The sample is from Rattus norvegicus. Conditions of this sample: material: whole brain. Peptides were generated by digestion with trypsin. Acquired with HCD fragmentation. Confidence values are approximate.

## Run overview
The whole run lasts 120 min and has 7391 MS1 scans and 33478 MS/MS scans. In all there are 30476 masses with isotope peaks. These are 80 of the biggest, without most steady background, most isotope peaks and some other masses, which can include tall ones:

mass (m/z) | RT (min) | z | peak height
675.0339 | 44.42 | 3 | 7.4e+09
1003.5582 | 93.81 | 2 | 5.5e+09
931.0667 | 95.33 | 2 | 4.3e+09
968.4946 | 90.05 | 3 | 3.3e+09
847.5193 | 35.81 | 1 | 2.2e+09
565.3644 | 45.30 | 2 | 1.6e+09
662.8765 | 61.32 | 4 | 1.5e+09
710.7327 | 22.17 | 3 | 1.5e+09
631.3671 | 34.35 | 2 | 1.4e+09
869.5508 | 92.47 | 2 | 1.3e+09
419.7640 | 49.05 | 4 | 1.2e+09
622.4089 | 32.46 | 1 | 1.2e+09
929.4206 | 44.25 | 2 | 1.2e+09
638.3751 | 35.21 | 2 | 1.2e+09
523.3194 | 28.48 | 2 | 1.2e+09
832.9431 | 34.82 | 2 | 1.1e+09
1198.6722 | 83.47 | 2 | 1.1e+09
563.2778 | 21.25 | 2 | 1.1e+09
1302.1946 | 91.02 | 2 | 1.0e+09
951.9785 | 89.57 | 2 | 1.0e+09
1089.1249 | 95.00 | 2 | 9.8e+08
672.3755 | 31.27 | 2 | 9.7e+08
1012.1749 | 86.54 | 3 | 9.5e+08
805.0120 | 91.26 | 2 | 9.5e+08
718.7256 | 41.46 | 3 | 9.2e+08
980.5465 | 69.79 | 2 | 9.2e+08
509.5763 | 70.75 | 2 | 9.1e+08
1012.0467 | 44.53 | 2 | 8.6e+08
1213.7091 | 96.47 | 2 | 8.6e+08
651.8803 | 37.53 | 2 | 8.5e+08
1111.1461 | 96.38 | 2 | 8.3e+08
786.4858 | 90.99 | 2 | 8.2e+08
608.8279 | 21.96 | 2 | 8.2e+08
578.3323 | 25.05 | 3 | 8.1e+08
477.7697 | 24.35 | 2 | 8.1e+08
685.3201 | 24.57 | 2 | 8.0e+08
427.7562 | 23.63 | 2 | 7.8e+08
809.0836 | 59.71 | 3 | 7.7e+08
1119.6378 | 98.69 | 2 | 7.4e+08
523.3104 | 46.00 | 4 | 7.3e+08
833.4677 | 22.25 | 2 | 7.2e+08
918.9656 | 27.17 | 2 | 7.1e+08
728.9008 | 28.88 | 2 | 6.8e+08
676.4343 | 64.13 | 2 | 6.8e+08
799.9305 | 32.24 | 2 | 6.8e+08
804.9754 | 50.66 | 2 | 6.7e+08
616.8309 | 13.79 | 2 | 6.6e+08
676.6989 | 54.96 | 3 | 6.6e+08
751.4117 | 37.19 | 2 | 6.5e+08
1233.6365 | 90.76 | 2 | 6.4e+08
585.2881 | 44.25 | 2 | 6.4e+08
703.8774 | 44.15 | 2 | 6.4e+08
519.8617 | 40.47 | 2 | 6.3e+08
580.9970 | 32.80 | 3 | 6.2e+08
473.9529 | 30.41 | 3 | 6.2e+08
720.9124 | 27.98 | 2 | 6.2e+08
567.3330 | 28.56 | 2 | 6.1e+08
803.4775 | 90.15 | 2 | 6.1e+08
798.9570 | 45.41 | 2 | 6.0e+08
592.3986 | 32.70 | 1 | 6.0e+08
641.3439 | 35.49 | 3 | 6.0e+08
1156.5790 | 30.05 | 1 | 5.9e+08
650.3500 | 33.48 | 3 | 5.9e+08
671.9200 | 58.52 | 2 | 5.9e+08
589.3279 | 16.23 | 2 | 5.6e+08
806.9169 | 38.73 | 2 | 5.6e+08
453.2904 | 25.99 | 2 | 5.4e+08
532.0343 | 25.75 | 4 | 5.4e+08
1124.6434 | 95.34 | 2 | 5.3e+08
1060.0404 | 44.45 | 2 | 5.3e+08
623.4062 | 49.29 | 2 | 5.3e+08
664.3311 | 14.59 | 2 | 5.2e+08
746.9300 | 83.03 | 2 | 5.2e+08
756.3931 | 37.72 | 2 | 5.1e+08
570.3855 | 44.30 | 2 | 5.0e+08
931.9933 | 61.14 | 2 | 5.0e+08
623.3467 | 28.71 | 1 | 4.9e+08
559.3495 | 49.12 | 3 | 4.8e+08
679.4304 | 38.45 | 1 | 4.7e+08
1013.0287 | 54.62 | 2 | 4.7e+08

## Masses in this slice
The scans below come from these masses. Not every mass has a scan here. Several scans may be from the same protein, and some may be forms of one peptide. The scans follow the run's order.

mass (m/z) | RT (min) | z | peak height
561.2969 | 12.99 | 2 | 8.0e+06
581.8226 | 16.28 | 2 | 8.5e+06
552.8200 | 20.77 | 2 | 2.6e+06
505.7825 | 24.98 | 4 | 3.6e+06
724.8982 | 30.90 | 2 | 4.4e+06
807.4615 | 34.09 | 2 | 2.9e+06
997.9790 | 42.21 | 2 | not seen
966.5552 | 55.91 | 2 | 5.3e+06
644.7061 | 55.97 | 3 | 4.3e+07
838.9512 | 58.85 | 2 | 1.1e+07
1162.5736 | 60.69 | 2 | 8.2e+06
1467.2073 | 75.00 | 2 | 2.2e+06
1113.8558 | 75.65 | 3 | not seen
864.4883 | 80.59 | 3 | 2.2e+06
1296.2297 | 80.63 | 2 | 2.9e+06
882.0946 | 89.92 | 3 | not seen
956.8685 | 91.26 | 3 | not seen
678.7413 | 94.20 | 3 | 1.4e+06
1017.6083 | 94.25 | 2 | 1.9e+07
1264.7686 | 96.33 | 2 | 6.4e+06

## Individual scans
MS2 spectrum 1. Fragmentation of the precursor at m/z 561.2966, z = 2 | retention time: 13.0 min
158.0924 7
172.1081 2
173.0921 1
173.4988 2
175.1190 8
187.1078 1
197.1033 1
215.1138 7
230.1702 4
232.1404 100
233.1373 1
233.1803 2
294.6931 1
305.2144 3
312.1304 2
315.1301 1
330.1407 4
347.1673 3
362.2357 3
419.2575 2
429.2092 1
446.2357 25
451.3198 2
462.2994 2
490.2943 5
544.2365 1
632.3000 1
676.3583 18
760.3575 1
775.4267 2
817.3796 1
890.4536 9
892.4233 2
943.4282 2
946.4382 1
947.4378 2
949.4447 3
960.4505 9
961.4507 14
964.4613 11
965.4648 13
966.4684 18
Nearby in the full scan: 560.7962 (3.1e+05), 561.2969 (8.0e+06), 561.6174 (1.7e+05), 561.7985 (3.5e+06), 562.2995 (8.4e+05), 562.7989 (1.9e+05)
Call: (tmtpro)-GGAADVDGR
How sure: 0.99
Not ruled out: none
Protein: Afadin (Afdn, O35889)
What each peak is: [(158.09, "y1-NH3"), (175.12, "y1"), (215.11, "y2-NH3"), (232.14, "y2"), (305.21, "tag ion"), (315.13, "internal GAAD"), (330.14, "y3-NH3"), (347.17, "y3"), (362.24, "b1"), (419.26, "b2"), (429.21, "y4-NH3"), (446.24, "y4"), (462.30, "a3"), (490.29, "b3"), (544.24, "y5-NH3"), (632.30, "y6"), (676.36, "b5"), (760.36, "y8"), (775.43, "b6"), (890.45, "b7")]

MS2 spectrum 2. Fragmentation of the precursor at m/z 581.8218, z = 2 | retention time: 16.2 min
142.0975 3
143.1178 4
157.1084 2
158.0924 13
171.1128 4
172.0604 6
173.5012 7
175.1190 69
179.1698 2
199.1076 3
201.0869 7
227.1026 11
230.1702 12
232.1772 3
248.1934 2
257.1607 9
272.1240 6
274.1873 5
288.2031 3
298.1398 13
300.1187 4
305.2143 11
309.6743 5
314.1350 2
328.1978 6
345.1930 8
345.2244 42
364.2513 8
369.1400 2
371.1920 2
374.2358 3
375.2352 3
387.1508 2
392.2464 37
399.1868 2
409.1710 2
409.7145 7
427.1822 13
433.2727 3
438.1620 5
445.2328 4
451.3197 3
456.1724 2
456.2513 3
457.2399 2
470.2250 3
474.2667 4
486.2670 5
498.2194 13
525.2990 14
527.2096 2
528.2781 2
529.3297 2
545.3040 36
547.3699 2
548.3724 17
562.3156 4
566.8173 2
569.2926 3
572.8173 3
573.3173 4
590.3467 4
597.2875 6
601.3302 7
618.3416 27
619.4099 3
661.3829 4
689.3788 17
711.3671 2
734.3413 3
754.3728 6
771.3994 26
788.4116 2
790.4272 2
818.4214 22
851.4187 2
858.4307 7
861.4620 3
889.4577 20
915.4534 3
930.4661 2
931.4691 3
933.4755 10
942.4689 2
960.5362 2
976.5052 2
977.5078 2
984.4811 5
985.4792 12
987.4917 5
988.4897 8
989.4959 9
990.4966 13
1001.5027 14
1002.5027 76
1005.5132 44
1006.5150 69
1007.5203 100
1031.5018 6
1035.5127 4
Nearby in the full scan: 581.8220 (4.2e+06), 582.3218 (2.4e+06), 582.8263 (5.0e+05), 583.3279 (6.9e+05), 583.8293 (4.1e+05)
Call: (tmtpro)-SPEAEAVR
How sure: 0.99
Not ruled out: none
Protein: Spectrin, beta, non-erythrocytic 4 (Sptbn4, A0A0G2K677)
What each peak is: [(157.11, "y1-H2O"), (158.09, "y1-NH3"), (175.12, "y1"), (257.16, "y2-NH3"), (272.12, "internal AEA"), (274.19, "y2"), (298.14, "internal PEA"), (305.21, "tag ion"), (328.20, "y3-NH3"), (345.22, "y3"), (364.25, "a1"), (371.19, "internal AEAV"), (392.25, "b1"), (427.18, "internal PEAE"), (457.24, "y4-NH3"), (474.27, "y4"), (498.22, "internal PEAEA"), (528.28, "y5-NH3"), (545.30, "y5"), (572.82, "precursor-H2O^2"), (573.32, "precursor-H2O^2 13C"), (590.35, "a3"), (597.29, "internal PEAEAV"), (618.34, "b3"), (661.38, "a4"), (689.38, "b4"), (754.37, "y7-NH3"), (771.40, "y7"), (790.43, "a5"), (818.42, "b5"), (861.46, "a6"), (889.46, "b6")]

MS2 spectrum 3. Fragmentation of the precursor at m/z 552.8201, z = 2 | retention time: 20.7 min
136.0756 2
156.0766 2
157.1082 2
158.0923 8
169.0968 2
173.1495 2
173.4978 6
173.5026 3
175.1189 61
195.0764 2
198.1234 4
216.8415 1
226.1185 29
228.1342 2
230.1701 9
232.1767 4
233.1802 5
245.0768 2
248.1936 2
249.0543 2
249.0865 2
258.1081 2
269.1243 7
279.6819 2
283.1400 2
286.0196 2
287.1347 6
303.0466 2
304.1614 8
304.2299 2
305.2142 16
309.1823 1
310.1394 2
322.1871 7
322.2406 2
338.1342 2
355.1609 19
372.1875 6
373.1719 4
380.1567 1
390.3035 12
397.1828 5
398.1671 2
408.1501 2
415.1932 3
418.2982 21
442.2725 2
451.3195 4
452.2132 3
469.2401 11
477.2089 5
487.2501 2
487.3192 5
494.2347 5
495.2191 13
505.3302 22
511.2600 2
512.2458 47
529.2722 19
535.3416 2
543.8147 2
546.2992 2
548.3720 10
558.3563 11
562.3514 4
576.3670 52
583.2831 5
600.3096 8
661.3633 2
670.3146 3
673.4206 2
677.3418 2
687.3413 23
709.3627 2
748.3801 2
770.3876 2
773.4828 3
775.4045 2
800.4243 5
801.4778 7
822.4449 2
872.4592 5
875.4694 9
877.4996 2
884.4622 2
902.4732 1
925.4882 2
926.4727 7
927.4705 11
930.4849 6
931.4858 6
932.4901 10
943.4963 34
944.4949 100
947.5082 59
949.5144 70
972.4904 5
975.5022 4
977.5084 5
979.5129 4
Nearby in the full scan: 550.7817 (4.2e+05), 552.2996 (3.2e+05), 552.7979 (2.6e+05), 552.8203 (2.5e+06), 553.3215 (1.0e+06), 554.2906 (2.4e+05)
Call: (tmtpro)-ISAPQER
How sure: 0.90
Not ruled out: none
Protein: Alpha-centractin (Actr1a, P85515)
What each peak is: [(157.11, "y1-H2O"), (158.09, "y1-NH3"), (175.12, "y1"), (287.13, "y2-NH3"), (304.16, "y2"), (305.21, "tag ion"), (355.16, "internal PQE"), (390.30, "a1"), (415.19, "y3-NH3"), (418.30, "b1"), (487.32, "b2-H2O"), (505.33, "b2"), (511.26, "y4-H2O"), (512.25, "y4-NH3"), (529.27, "y4"), (543.81, "precursor-H2O^2"), (548.37, "a3"), (558.36, "b3-H2O"), (576.37, "b3"), (583.28, "y5-NH3"), (600.31, "y5"), (670.31, "y6-NH3"), (673.42, "b4"), (687.34, "y6"), (773.48, "a5"), (801.48, "b5")]

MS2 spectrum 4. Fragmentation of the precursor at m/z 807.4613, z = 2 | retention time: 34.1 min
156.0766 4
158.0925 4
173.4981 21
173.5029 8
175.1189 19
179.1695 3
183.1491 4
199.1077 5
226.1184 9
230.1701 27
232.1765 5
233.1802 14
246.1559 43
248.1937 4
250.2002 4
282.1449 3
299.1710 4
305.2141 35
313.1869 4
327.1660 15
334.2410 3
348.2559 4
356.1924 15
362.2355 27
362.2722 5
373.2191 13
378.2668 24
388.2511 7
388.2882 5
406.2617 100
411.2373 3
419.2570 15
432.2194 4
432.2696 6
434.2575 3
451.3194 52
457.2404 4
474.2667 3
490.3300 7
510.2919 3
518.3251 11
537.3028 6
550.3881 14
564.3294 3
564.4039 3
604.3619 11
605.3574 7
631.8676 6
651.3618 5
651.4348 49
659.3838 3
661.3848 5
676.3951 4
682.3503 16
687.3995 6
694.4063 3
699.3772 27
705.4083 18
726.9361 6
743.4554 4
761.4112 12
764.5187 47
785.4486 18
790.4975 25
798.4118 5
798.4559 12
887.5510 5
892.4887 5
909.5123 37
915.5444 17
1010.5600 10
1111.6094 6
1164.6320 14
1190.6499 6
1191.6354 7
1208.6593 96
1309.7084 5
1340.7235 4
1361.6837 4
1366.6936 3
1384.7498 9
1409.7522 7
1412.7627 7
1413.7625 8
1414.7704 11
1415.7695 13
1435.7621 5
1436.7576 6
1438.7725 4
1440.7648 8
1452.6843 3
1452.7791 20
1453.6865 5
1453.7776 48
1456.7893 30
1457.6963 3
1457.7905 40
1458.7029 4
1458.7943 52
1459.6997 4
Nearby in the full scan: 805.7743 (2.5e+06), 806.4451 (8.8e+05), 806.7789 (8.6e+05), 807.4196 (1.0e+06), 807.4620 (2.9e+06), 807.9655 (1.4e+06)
Call: (tmtpro)-TPTTPLPQTPTR
How sure: 0.99
Not ruled out: none
Protein: Fibroblast growth factor receptor substrate 2 (Frs2, A0A8I6A9E6)
What each peak is: [(158.09, "y1-NH3"), (175.12, "y1"), (305.21, "tag ion"), (327.17, "internal PQT"), (356.19, "y3-NH3"), (373.22, "y3"), (378.27, "a1"), (406.26, "b1"), (457.24, "y4-NH3"), (474.27, "y4"), (510.29, "internal PTTPL"), (537.30, "internal PLPQT"), (604.36, "b3"), (682.35, "y6-NH3"), (687.40, "b4-H2O"), (699.38, "y6"), (705.41, "b4"), (798.46, "precursor-H2O^2"), (887.55, "a6"), (892.49, "y8-NH3"), (909.51, "y8"), (915.54, "b6"), (1010.56, "y9"), (1111.61, "y10"), (1190.65, "y11-H2O"), (1191.64, "y11-NH3"), (1208.66, "y11")]

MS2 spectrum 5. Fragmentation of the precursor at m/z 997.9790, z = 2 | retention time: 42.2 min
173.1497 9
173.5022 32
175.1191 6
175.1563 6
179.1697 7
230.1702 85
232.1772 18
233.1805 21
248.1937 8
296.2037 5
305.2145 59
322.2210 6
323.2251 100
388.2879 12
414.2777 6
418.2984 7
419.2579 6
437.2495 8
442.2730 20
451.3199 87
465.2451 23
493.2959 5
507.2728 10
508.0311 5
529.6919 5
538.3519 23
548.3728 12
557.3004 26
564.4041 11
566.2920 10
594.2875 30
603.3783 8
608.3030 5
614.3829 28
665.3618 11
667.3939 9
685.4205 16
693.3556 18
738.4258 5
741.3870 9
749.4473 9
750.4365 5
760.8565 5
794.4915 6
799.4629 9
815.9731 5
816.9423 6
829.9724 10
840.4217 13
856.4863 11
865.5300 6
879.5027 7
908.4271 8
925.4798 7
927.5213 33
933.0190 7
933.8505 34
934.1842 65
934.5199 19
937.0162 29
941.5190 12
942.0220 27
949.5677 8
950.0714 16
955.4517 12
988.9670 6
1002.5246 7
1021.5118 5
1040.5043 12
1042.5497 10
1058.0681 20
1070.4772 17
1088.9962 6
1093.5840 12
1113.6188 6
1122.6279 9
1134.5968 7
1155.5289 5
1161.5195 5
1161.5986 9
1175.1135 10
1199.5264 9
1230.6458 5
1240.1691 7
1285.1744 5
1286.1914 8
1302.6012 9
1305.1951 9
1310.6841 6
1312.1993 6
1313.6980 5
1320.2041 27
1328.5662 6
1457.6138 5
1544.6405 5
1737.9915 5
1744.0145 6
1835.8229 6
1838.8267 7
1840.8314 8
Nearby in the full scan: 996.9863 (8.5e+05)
Call: (tmtpro)-C(cam)EVFDDEEESK(tmtpro)
How sure: 0.99
Not ruled out: none
Protein: Cilia- and flagella-associated protein 36 (Cfap36, Q4V8E4)
What each peak is: [(305.21, "tag ion"), (437.25, "a1"), (451.32, "y1"), (465.25, "b1"), (538.35, "y2"), (566.29, "a2"), (594.29, "b2"), (665.36, "a3"), (667.39, "y3"), (693.36, "b3"), (840.42, "b4"), (925.48, "y5"), (955.45, "b5"), (988.97, "precursor-H2O^2"), (1040.50, "y6"), (1070.48, "b6"), (1155.53, "y7"), (1199.53, "b7"), (1302.60, "y8"), (1328.57, "b8"), (1457.61, "b9"), (1544.64, "b10")]

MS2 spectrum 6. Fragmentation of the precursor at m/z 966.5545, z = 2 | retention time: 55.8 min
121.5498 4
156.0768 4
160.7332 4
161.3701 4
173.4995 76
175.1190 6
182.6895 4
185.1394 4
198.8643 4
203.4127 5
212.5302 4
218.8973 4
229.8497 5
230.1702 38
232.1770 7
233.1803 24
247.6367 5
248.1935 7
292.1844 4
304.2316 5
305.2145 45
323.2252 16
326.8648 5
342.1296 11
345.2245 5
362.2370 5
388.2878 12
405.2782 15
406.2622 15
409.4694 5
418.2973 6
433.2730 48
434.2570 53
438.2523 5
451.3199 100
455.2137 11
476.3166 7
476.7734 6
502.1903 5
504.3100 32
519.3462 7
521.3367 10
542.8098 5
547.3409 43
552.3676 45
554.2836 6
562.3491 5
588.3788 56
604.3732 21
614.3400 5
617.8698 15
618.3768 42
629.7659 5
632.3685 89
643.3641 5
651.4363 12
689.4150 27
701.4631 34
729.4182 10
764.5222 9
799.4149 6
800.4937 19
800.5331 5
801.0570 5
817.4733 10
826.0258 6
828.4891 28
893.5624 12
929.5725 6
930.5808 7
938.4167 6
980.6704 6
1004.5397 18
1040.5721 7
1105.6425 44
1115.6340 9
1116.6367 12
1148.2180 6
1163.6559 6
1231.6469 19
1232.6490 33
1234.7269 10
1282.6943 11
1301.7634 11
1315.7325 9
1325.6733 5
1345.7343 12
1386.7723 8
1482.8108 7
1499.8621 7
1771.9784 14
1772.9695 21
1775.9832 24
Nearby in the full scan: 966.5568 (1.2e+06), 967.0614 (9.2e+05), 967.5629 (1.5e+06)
Call: (tmtpro)-ELAAQGELDLHK(tmtpro)
How sure: 0.99
Not ruled out: none
Protein: Phosphodiesterase (Pde1a, A0A8I5Y792)
What each peak is: [(305.21, "tag ion"), (406.26, "a1"), (434.26, "b1"), (451.32, "y1"), (519.35, "a2"), (547.34, "b2"), (588.38, "y2"), (618.38, "b3"), (689.42, "b4"), (701.46, "y3"), (817.47, "b5"), (929.57, "y5"), (1115.63, "y7"), (1116.64, "y7 13C"), (1231.65, "b9")]

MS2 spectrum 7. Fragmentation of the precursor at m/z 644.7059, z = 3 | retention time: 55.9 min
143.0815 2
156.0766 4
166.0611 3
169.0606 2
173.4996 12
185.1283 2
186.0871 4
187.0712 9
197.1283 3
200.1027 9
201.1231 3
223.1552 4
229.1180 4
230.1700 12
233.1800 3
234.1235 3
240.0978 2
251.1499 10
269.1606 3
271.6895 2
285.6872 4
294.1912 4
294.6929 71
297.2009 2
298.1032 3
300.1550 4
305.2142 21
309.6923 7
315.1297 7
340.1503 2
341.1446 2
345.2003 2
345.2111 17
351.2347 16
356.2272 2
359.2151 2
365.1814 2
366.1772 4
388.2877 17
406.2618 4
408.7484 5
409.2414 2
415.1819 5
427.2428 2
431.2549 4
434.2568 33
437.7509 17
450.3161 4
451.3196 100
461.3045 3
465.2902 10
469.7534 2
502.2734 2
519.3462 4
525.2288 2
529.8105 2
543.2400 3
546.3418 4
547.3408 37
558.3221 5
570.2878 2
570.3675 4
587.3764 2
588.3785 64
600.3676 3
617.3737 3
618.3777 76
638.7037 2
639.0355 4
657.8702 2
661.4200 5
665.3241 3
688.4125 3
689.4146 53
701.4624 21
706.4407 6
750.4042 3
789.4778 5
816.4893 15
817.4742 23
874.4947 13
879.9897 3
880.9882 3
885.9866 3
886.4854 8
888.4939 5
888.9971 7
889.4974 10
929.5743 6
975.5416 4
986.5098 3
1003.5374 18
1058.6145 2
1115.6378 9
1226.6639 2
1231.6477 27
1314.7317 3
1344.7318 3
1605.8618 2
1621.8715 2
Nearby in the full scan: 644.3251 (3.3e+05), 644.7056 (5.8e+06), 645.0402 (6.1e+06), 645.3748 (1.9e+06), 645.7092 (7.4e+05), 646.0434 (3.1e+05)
The same neutral mass as scan 6, at another charge and at about the same time. Recurring here: that scan's b4, b5, b9, y1, y2, y3, y5 and y7.
Call: (tmtpro)-ELAAQGELDLHK(tmtpro)
How sure: 0.99
Not ruled out: none
Protein: Phosphodiesterase (Pde1a, A0A8I5Y792)
What each peak is: [(143.08, "internal AA"), (169.06, "internal GE-H2O"), (185.13, "internal LA"), (186.09, "internal QG"), (187.07, "internal GE"), (200.10, "internal AQ"), (201.12, "internal LD-CO"), (223.16, "internal LH-CO"), (229.12, "internal LD"), (251.15, "internal LH"), (294.69, "y2^2"), (300.16, "internal GEL"), (305.21, "tag ion"), (315.13, "internal QGE"), (351.23, "y3^2"), (366.18, "internal DLH"), (406.26, "a1"), (408.75, "y4^2"), (415.18, "internal GELD"), (434.26, "b1"), (451.32, "y1"), (465.29, "y5^2"), (519.35, "a2"), (529.81, "y6^2"), (547.34, "b2"), (558.32, "y7^2"), (570.37, "y2-H2O"), (588.38, "y2"), (600.37, "b3-H2O"), (618.38, "b3"), (638.70, "precursor-H2O^3"), (639.04, "precursor-NH3^3"), (657.87, "y9^2"), (661.42, "a4"), (689.41, "b4"), (701.46, "y3"), (789.48, "a5"), (816.49, "y4"), (817.47, "b5"), (874.49, "b6"), (929.57, "y5"), (975.54, "a7"), (986.51, "b7-NH3"), (1003.54, "b7"), (1058.61, "y6"), (1115.64, "y7"), (1226.66, "y8-NH3"), (1231.65, "b9"), (1314.73, "y9"), (1344.73, "b10")]

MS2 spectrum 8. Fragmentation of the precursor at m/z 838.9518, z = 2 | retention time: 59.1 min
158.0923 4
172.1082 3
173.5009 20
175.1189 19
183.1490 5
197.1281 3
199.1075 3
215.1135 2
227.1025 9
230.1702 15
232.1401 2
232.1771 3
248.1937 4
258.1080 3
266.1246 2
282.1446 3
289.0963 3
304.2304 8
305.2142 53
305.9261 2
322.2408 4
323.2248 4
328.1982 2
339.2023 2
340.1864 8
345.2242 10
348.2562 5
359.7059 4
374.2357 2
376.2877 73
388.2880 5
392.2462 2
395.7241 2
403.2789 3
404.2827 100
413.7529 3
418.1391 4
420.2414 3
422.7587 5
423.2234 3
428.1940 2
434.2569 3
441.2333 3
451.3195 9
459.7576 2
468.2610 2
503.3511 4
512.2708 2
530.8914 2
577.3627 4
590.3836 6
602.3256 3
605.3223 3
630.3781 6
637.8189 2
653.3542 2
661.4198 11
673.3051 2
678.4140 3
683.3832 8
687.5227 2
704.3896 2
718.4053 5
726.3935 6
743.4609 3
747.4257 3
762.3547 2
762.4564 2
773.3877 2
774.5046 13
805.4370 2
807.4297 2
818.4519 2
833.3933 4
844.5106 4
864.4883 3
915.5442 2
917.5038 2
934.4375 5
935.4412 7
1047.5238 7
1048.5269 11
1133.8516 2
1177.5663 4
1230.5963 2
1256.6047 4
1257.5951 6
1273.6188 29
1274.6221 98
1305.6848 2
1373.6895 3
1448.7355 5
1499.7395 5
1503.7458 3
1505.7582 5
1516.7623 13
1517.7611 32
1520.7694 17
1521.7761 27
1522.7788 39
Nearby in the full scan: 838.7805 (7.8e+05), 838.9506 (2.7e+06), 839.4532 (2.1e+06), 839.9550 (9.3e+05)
Call: (tmtpro)-VPELTAC(cam)QELGR
How sure: 0.99
Not ruled out: none
Protein: Spectrin, beta, non-erythrocytic 4 (Sptbn4, A0A0G2K677)
What each peak is: [(158.09, "y1-NH3"), (175.12, "y1"), (215.11, "y2-NH3"), (232.14, "y2"), (305.21, "tag ion"), (328.20, "y3-NH3"), (340.19, "internal PEL"), (345.22, "y3"), (376.29, "a1"), (404.28, "b1"), (418.14, "internal C(cam)QE"), (441.23, "internal PELT"), (512.27, "internal PELTA"), (602.33, "y5"), (630.38, "b3"), (743.46, "b4"), (762.35, "y6"), (833.39, "y7"), (844.51, "b5"), (915.54, "b6"), (934.44, "y8"), (1047.52, "y9"), (1273.62, "y11")]

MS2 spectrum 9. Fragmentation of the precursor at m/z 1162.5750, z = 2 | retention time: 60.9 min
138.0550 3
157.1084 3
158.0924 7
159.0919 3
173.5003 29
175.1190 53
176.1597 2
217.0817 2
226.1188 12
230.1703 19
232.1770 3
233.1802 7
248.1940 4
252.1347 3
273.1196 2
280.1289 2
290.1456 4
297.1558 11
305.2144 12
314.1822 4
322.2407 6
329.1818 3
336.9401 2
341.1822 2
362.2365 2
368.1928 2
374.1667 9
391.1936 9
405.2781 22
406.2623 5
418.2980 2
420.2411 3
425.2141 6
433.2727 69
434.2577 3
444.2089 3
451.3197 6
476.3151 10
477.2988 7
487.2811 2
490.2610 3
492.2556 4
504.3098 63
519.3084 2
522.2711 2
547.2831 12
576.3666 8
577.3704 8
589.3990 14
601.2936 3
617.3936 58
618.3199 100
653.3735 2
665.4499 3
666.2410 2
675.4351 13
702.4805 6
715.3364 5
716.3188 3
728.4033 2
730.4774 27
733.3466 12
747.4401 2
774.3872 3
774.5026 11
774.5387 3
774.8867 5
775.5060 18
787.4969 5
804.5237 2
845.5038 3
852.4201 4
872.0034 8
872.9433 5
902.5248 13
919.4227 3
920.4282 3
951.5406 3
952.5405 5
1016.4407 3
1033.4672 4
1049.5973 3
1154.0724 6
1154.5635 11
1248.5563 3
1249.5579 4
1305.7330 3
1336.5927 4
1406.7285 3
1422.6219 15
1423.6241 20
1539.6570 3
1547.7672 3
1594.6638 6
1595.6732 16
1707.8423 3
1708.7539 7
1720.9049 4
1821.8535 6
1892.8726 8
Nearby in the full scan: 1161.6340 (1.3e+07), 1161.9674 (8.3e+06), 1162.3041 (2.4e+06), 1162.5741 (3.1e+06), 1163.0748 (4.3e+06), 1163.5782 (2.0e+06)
Call: (tmtpro)-QALLGDSSSQNWDAGVTDR
How sure: 0.99
Not ruled out: none
Protein: Syntaxin-6 (Stx6, Q63635)
What each peak is: [(157.11, "y1-H2O"), (158.09, "y1-NH3"), (159.09, "W immonium"), (175.12, "y1"), (217.08, "internal TD"), (273.12, "y2-NH3"), (290.15, "y2"), (305.21, "tag ion"), (329.18, "internal AGVT"), (374.17, "y3-NH3"), (391.19, "y3"), (405.28, "a1"), (433.27, "b1"), (476.32, "a2"), (487.28, "b2-NH3"), (490.26, "y4"), (504.31, "b2"), (547.28, "y5"), (589.40, "a3"), (601.29, "y6-NH3"), (617.39, "b3"), (618.32, "y6"), (702.48, "a4"), (715.34, "y7-H2O"), (716.32, "y7-NH3"), (730.48, "b4"), (733.35, "y7"), (787.50, "b5"), (902.52, "b6"), (919.42, "y8"), (1016.44, "y9-NH3"), (1033.47, "y9"), (1248.56, "y11"), (1249.56, "y11 13C"), (1422.62, "y13"), (1423.62, "y13 13C"), (1594.66, "y15")]

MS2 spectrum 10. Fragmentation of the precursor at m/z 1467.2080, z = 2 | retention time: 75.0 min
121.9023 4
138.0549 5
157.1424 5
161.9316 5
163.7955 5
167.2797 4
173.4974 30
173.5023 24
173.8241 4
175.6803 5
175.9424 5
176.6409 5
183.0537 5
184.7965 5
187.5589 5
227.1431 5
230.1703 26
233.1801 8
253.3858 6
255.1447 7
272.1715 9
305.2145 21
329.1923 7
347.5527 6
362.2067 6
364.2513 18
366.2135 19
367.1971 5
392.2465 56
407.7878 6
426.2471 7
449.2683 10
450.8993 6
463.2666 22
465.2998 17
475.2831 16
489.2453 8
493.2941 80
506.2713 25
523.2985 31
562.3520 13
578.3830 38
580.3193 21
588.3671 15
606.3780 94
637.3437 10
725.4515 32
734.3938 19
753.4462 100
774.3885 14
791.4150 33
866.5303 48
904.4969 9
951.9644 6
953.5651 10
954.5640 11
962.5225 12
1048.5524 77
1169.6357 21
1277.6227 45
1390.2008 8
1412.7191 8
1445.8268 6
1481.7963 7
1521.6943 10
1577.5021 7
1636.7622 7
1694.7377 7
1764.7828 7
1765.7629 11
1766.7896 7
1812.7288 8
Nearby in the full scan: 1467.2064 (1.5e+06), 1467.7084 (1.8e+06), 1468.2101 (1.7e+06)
Call: (tmtpro)-STLFLSTDAGDEDGGDSGLGPGGPPGPR
How sure: 0.99
Not ruled out: none
Protein: SH3 and multiple ankyrin repeat domains protein 1 (Shank1, Q9WV48)
What each peak is: [(255.14, "y2-NH3"), (272.17, "y2"), (305.21, "tag ion"), (329.19, "y3"), (362.21, "internal TLF"), (364.25, "a1"), (392.25, "b1"), (426.25, "y4"), (465.30, "a2"), (475.28, "b2-H2O"), (493.29, "b2"), (506.27, "y5-NH3"), (523.30, "y5"), (578.38, "a3"), (580.32, "y6"), (588.37, "b3-H2O"), (606.38, "b3"), (637.34, "y7"), (725.45, "a4"), (734.39, "y8"), (753.45, "b4"), (774.39, "y9-NH3"), (791.42, "y9"), (866.53, "b5"), (904.50, "y10"), (953.57, "b6"), (954.56, "b6 13C"), (1048.55, "y12"), (1169.64, "b8"), (1277.62, "y15"), (1412.72, "b11"), (1521.69, "y17"), (1764.78, "y20")]

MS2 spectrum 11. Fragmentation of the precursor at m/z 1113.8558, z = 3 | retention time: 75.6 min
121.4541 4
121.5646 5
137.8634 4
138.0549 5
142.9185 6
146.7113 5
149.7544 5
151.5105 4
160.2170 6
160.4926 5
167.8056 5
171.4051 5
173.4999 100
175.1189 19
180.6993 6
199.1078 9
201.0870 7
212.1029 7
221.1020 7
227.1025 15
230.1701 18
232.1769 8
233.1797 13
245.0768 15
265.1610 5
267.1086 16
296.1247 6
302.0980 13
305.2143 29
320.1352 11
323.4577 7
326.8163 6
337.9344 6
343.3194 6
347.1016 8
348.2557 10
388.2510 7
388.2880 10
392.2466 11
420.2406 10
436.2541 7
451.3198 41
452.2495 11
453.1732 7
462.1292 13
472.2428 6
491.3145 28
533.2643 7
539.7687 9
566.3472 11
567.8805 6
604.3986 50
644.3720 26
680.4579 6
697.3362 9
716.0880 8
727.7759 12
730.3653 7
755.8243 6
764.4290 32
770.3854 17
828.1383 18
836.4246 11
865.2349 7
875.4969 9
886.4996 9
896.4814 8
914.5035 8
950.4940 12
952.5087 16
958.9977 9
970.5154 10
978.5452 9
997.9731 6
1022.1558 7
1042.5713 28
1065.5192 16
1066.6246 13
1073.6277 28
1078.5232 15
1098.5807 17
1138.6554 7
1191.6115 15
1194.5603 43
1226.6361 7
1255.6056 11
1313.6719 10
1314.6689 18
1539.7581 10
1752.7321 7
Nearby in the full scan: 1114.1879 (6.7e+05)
Call: (tmtpro)-SVLC(cam)GEDEIAEDNPESQEM(ox)LEEQLVR
How sure: 0.90
Not ruled out: none
Protein: Exportin-5 (Xpo5, A0A8I6AKL8)
What each peak is: [(175.12, "y1"), (302.10, "internal GED"), (305.21, "tag ion"), (347.10, "internal C(cam)GE"), (392.25, "b1"), (462.13, "internal C(cam)GED"), (491.31, "b2"), (604.40, "b3"), (644.37, "y5"), (764.43, "b4"), (886.50, "y7"), (950.49, "b6"), (1065.52, "b7"), (1098.58, "y9-CH4SO"), (1194.56, "b8"), (1226.64, "y10-CH4SO"), (1313.67, "y11-CH4SO"), (1539.76, "y13-CH4SO")]

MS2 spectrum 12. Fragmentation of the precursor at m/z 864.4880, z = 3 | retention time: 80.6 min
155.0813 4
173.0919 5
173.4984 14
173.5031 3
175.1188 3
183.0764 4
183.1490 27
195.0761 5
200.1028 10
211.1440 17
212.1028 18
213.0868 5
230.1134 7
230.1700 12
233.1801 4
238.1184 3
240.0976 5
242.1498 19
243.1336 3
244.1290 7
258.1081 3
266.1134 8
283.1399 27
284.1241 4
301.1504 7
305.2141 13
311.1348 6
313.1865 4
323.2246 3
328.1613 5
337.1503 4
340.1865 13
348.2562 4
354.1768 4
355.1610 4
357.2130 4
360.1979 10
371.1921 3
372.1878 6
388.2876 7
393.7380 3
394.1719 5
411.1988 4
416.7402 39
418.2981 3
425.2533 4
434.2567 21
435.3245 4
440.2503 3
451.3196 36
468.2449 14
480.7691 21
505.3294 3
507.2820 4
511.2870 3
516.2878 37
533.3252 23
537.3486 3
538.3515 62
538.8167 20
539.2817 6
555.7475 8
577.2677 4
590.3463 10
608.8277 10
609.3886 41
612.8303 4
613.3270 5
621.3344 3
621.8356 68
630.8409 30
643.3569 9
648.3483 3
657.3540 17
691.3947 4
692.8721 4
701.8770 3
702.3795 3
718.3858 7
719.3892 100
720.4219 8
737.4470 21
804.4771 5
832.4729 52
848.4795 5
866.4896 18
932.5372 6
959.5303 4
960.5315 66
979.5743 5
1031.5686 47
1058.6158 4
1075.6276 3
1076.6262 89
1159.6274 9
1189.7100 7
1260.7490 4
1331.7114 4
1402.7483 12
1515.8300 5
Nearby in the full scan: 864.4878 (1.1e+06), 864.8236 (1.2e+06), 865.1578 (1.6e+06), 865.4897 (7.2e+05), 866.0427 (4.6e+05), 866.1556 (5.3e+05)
Call: (tmtpro)-EVGELQAQTAALPLEQASK(tmtpro)
How sure: 0.99
Not ruled out: none
Protein: Spectrin, beta, non-erythrocytic 4 (Sptbn4, A0A0G2K677)
What each peak is: [(155.08, "internal TA-H2O"), (173.09, "internal TA"), (183.15, "internal LP-CO"), (200.10, "internal QA"), (211.14, "internal LP"), (212.10, "internal QT-H2O"), (230.11, "internal QT"), (240.10, "internal EQ-H2O"), (242.15, "internal LQ"), (243.13, "internal EL"), (244.13, "internal TAA"), (258.11, "internal EQ"), (283.14, "internal AQT-H2O"), (301.15, "internal AQT"), (305.21, "tag ion"), (313.19, "internal LQA"), (328.16, "internal QAQ"), (340.19, "internal PLE"), (357.21, "internal TAAL"), (371.19, "internal ELQ"), (372.19, "internal AQTA"), (434.26, "b1"), (451.32, "y1"), (468.24, "internal PLEQ"), (505.33, "a2"), (533.33, "b2"), (538.35, "y2"), (538.82, "y7^2"), (539.28, "internal PLEQA"), (590.35, "b3"), (609.39, "y3"), (691.39, "a4"), (719.39, "b4"), (720.42, "y4-NH3"), (737.45, "y4"), (804.48, "a5"), (832.47, "b5"), (848.48, "y5-H2O"), (866.49, "y5"), (932.54, "a6"), (960.53, "b6"), (979.57, "y6"), (1031.57, "b7"), (1058.62, "y7-H2O"), (1076.63, "y7"), (1159.63, "b8"), (1189.71, "y8"), (1260.75, "y9"), (1331.71, "b10"), (1402.75, "b11"), (1515.83, "b12")]

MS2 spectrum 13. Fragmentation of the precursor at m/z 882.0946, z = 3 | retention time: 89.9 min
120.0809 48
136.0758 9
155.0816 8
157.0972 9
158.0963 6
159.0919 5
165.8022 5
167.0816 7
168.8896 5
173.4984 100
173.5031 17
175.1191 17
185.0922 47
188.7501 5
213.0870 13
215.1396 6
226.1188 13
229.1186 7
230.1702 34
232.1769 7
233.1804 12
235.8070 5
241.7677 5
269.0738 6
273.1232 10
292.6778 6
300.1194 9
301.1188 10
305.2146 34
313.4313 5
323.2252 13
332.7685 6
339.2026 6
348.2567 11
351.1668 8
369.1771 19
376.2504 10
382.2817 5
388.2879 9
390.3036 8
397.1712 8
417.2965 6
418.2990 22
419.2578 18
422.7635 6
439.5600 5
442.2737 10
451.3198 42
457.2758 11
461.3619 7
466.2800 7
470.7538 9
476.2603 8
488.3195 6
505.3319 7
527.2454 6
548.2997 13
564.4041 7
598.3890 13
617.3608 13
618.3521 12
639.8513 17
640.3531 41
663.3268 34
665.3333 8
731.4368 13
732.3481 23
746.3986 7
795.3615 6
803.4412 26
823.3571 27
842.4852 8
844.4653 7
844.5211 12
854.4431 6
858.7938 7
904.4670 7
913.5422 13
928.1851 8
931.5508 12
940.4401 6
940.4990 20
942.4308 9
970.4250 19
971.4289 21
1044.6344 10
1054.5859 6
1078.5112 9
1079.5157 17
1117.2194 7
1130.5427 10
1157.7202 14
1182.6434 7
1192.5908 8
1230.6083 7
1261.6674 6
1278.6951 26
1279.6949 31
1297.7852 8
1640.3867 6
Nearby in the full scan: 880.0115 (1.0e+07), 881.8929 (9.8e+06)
Call: (tmtpro)-NEDC(cam)FPSPDPGALHWELLSR
How sure: 0.99
Not ruled out: none
Protein: Adenylate cyclase type 9 (Adcy9, M0R5U4)
What each peak is: [(120.08, "F immonium"), (159.09, "W immonium"), (175.12, "y1"), (226.12, "internal PGA"), (300.12, "internal SPD"), (305.21, "tag ion"), (339.20, "internal PGAL"), (397.17, "internal PSPD"), (419.26, "b1"), (470.75, "y7^2"), (476.26, "internal PGALH"), (488.32, "y4"), (548.30, "b2"), (617.36, "y5"), (639.85, "y11^2"), (663.33, "b3"), (795.36, "a4"), (803.44, "y6"), (823.36, "b4"), (940.50, "y7"), (942.43, "a5"), (970.43, "b5"), (971.43, "b5 13C"), (1261.67, "y11-NH3"), (1278.70, "y11"), (1279.69, "y11 13C")]

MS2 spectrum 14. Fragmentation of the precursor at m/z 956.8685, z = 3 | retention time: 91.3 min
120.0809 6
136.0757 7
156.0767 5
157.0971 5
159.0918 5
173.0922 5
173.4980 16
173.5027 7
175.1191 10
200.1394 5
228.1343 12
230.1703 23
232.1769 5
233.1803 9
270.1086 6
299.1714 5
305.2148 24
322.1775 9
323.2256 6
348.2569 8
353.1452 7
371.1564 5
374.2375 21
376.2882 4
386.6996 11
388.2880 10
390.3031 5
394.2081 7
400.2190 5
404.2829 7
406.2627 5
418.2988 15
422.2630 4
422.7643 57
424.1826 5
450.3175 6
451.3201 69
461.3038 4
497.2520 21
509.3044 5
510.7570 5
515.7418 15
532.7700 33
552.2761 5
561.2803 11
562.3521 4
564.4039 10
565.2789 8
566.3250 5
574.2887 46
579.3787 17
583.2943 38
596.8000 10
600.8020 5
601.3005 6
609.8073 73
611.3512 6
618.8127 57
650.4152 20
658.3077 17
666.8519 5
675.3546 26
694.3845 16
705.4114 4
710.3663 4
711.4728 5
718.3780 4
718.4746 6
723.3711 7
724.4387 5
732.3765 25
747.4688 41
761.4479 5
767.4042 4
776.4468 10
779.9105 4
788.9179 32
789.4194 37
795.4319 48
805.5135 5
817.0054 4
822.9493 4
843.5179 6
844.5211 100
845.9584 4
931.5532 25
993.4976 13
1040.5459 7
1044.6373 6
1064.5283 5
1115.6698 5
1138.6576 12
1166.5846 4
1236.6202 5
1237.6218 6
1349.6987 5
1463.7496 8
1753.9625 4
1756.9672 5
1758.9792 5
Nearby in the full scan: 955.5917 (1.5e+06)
Call: (tmtpro)-GFGGAM(ox)TDATALNILALSPPAQK(tmtpro)
How sure: 0.90
Not ruled out: none
Protein: Glucosylceramidase (Gba1, B2RYC9)
What each peak is: [(120.08, "F immonium"), (299.17, "internal ALN"), (305.21, "tag ion"), (374.24, "y4^2"), (394.21, "internal PPAQ"), (400.22, "internal TALN"), (422.76, "y5^2"), (451.32, "y1"), (509.30, "b2"), (562.35, "y2-NH3"), (566.33, "b3"), (579.38, "y2"), (650.42, "y3"), (694.38, "b5"), (747.47, "y4"), (844.52, "y5"), (931.55, "y6"), (993.50, "b8-CH4SO"), (1044.64, "y7"), (1064.53, "b9-CH4SO"), (1115.67, "y8"), (1236.62, "b11-CH4SO"), (1237.62, "b11-CH4SO 13C"), (1349.70, "b12-CH4SO"), (1463.75, "b13-CH4SO")]
Apparently also in the isolation window: (tmtpro)-LTEGAPSGWFLK(tmtpro), 2+, precursor 957.55. Ions: y2 564.40, b4 705.41, y3 711.47, b5 776.45, y7 1138.66

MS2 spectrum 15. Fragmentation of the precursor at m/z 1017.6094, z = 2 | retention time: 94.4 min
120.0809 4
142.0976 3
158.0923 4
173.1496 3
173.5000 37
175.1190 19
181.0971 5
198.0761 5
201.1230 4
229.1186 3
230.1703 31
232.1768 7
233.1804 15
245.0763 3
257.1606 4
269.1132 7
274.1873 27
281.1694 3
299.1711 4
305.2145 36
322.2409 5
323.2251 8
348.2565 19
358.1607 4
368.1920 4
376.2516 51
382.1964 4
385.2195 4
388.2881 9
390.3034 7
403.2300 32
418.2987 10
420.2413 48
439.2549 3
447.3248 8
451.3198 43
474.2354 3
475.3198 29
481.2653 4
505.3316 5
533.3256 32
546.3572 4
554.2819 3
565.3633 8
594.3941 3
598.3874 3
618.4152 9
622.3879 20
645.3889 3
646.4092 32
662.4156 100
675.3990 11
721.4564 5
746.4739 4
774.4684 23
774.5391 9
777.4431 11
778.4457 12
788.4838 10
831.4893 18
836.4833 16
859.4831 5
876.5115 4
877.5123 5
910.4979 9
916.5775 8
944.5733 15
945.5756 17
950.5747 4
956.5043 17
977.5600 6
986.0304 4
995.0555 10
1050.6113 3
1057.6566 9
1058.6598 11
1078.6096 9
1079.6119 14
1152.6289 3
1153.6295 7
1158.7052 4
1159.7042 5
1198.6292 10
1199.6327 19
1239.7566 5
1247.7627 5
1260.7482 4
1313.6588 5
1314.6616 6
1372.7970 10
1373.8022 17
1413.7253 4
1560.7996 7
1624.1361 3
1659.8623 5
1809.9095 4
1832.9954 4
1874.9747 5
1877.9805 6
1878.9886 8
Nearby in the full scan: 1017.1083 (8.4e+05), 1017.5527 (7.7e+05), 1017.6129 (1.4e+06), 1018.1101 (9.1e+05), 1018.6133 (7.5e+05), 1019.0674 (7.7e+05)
Call: (tmtpro)-DLIQGLLTVDPNK(tmtpro)
How sure: 0.99
Not ruled out: none
Protein: Ribosomal protein S6 kinase (Rps6ka5, D3ZY17)
What each peak is: [(299.17, "internal IQG"), (305.21, "tag ion"), (420.24, "b1"), (451.32, "y1"), (505.33, "a2"), (533.33, "b2"), (565.36, "y2"), (618.42, "a3"), (645.39, "y3-NH3"), (646.41, "b3"), (662.42, "y3"), (746.47, "a4"), (774.47, "b4"), (777.44, "y4"), (831.49, "b5"), (859.48, "y5-NH3"), (876.51, "y5"), (916.58, "a6"), (944.57, "b6"), (945.58, "b6 13C"), (977.56, "y6"), (1057.66, "b7"), (1058.66, "b7 13C"), (1158.71, "b8"), (1159.70, "b8 13C"), (1239.76, "b9-H2O"), (1260.75, "y9"), (1372.80, "b10")]

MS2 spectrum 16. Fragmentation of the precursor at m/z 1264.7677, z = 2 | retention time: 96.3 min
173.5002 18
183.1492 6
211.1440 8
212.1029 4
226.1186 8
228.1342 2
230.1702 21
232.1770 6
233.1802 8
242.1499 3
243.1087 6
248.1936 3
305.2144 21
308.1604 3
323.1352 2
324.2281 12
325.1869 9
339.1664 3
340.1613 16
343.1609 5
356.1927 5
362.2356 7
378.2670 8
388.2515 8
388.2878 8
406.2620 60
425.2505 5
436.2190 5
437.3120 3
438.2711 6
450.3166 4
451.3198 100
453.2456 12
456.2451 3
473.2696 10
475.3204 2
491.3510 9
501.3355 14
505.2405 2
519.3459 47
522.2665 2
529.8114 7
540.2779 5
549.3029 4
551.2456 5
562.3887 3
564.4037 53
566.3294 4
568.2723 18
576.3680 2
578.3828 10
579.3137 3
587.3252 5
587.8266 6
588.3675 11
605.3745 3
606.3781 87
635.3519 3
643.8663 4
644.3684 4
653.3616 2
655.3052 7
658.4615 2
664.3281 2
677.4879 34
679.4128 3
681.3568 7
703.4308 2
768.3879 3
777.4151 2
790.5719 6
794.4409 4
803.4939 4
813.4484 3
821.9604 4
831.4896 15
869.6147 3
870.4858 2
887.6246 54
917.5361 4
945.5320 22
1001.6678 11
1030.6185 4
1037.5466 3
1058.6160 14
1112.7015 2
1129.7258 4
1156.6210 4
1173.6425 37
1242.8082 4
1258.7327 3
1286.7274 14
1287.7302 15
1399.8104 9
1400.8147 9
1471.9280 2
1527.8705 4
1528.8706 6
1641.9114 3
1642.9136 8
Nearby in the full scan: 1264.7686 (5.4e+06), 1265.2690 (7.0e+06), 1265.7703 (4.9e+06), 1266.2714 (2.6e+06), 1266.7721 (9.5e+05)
Call: (tmtpro)-TISPQNIDILQNPLLIK(tmtpro)
How sure: 0.99
Not ruled out: none
Protein: Alpha-N-acetylgalactosaminidase (Naga, Q66H12)
What each peak is: [(183.15, "internal PL-CO"), (211.14, "internal PL"), (212.10, "internal NP"), (226.12, "internal PQ"), (228.13, "internal NI"), (242.15, "internal LQ"), (243.11, "internal QN"), (305.21, "tag ion"), (324.23, "internal PLL"), (325.19, "internal NPL"), (340.16, "internal PQN"), (343.16, "internal NID"), (356.19, "internal QNI"), (378.27, "a1"), (406.26, "b1"), (437.31, "internal PLLI"), (438.27, "internal NPLL"), (451.32, "y1"), (453.25, "internal PQNI"), (456.25, "internal NIDI"), (491.35, "a2"), (501.34, "b2-H2O"), (519.35, "b2"), (564.40, "y2"), (568.27, "internal PQNID"), (578.38, "a3"), (588.37, "b3-H2O"), (606.38, "b3"), (677.49, "y3"), (681.36, "internal PQNIDI"), (703.43, "b4"), (790.57, "y4"), (803.49, "a5"), (831.49, "b5"), (887.62, "y5"), (917.54, "a6"), (945.53, "b6"), (1001.67, "y6"), (1030.62, "a7"), (1058.62, "b7"), (1112.70, "y7-NH3"), (1129.73, "y7"), (1156.62, "b8-NH3"), (1173.64, "b8"), (1242.81, "y8"), (1258.73, "a9"), (1286.73, "b9"), (1287.73, "b9 13C"), (1399.81, "b10"), (1400.81, "b10 13C"), (1527.87, "b11"), (1528.87, "b11 13C"), (1641.91, "b12")]

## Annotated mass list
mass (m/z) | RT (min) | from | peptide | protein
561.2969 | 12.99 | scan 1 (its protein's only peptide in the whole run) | (tmtpro)-GGAADVDGR | Afdn (rests on one peptide)
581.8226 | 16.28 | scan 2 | (tmtpro)-SPEAEAVR | Sptbn4
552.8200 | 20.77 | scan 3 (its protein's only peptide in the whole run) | (tmtpro)-ISAPQER | Actr1a (rests on one peptide)
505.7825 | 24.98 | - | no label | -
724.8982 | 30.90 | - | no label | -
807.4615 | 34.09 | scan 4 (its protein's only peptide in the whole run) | (tmtpro)-TPTTPLPQTPTR | Frs2 (rests on one peptide)
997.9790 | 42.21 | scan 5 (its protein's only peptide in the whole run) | (tmtpro)-C(cam)EVFDDEEESK(tmtpro) | Cfap36 (rests on one peptide)
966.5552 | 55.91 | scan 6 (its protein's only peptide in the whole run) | (tmtpro)-ELAAQGELDLHK(tmtpro) | Pde1a (rests on one peptide)
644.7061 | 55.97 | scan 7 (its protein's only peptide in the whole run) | (tmtpro)-ELAAQGELDLHK(tmtpro) | Pde1a (rests on one peptide)
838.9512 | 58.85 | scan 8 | (tmtpro)-VPELTAC(cam)QELGR | Sptbn4
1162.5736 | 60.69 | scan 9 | (tmtpro)-QALLGDSSSQNWDAGVTDR | Stx6
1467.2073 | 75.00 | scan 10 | (tmtpro)-STLFLSTDAGDEDGGDSGLGPGGPPGPR | Shank1
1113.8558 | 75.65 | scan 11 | (tmtpro)-SVLC(cam)GEDEIAEDNPESQEM(ox)LEEQLVR | Xpo5
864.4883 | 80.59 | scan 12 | (tmtpro)-EVGELQAQTAALPLEQASK(tmtpro) | Sptbn4
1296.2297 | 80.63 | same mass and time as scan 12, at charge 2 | (tmtpro)-EVGELQAQTAALPLEQASK(tmtpro) | Sptbn4
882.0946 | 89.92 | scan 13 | (tmtpro)-NEDC(cam)FPSPDPGALHWELLSR | Adcy9
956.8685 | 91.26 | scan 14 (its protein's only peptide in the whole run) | (tmtpro)-GFGGAM(ox)TDATALNILALSPPAQK(tmtpro) | Gba1 (rests on one peptide)
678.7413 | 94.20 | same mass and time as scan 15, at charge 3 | (tmtpro)-DLIQGLLTVDPNK(tmtpro) | Rps6ka5
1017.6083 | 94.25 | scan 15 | (tmtpro)-DLIQGLLTVDPNK(tmtpro) | Rps6ka5
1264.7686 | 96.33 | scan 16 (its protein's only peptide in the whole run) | (tmtpro)-TISPQNIDILQNPLLIK(tmtpro) | Naga (rests on one peptide)

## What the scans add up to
- Scans 2, 8 and 12: 3 peptides of Spectrin, beta, non-erythrocytic 4 (Sptbn4, A0A0G2K677). These scans cover residues 1509-1527, 1630-1637 and 2039-2050 of its 2609 residues.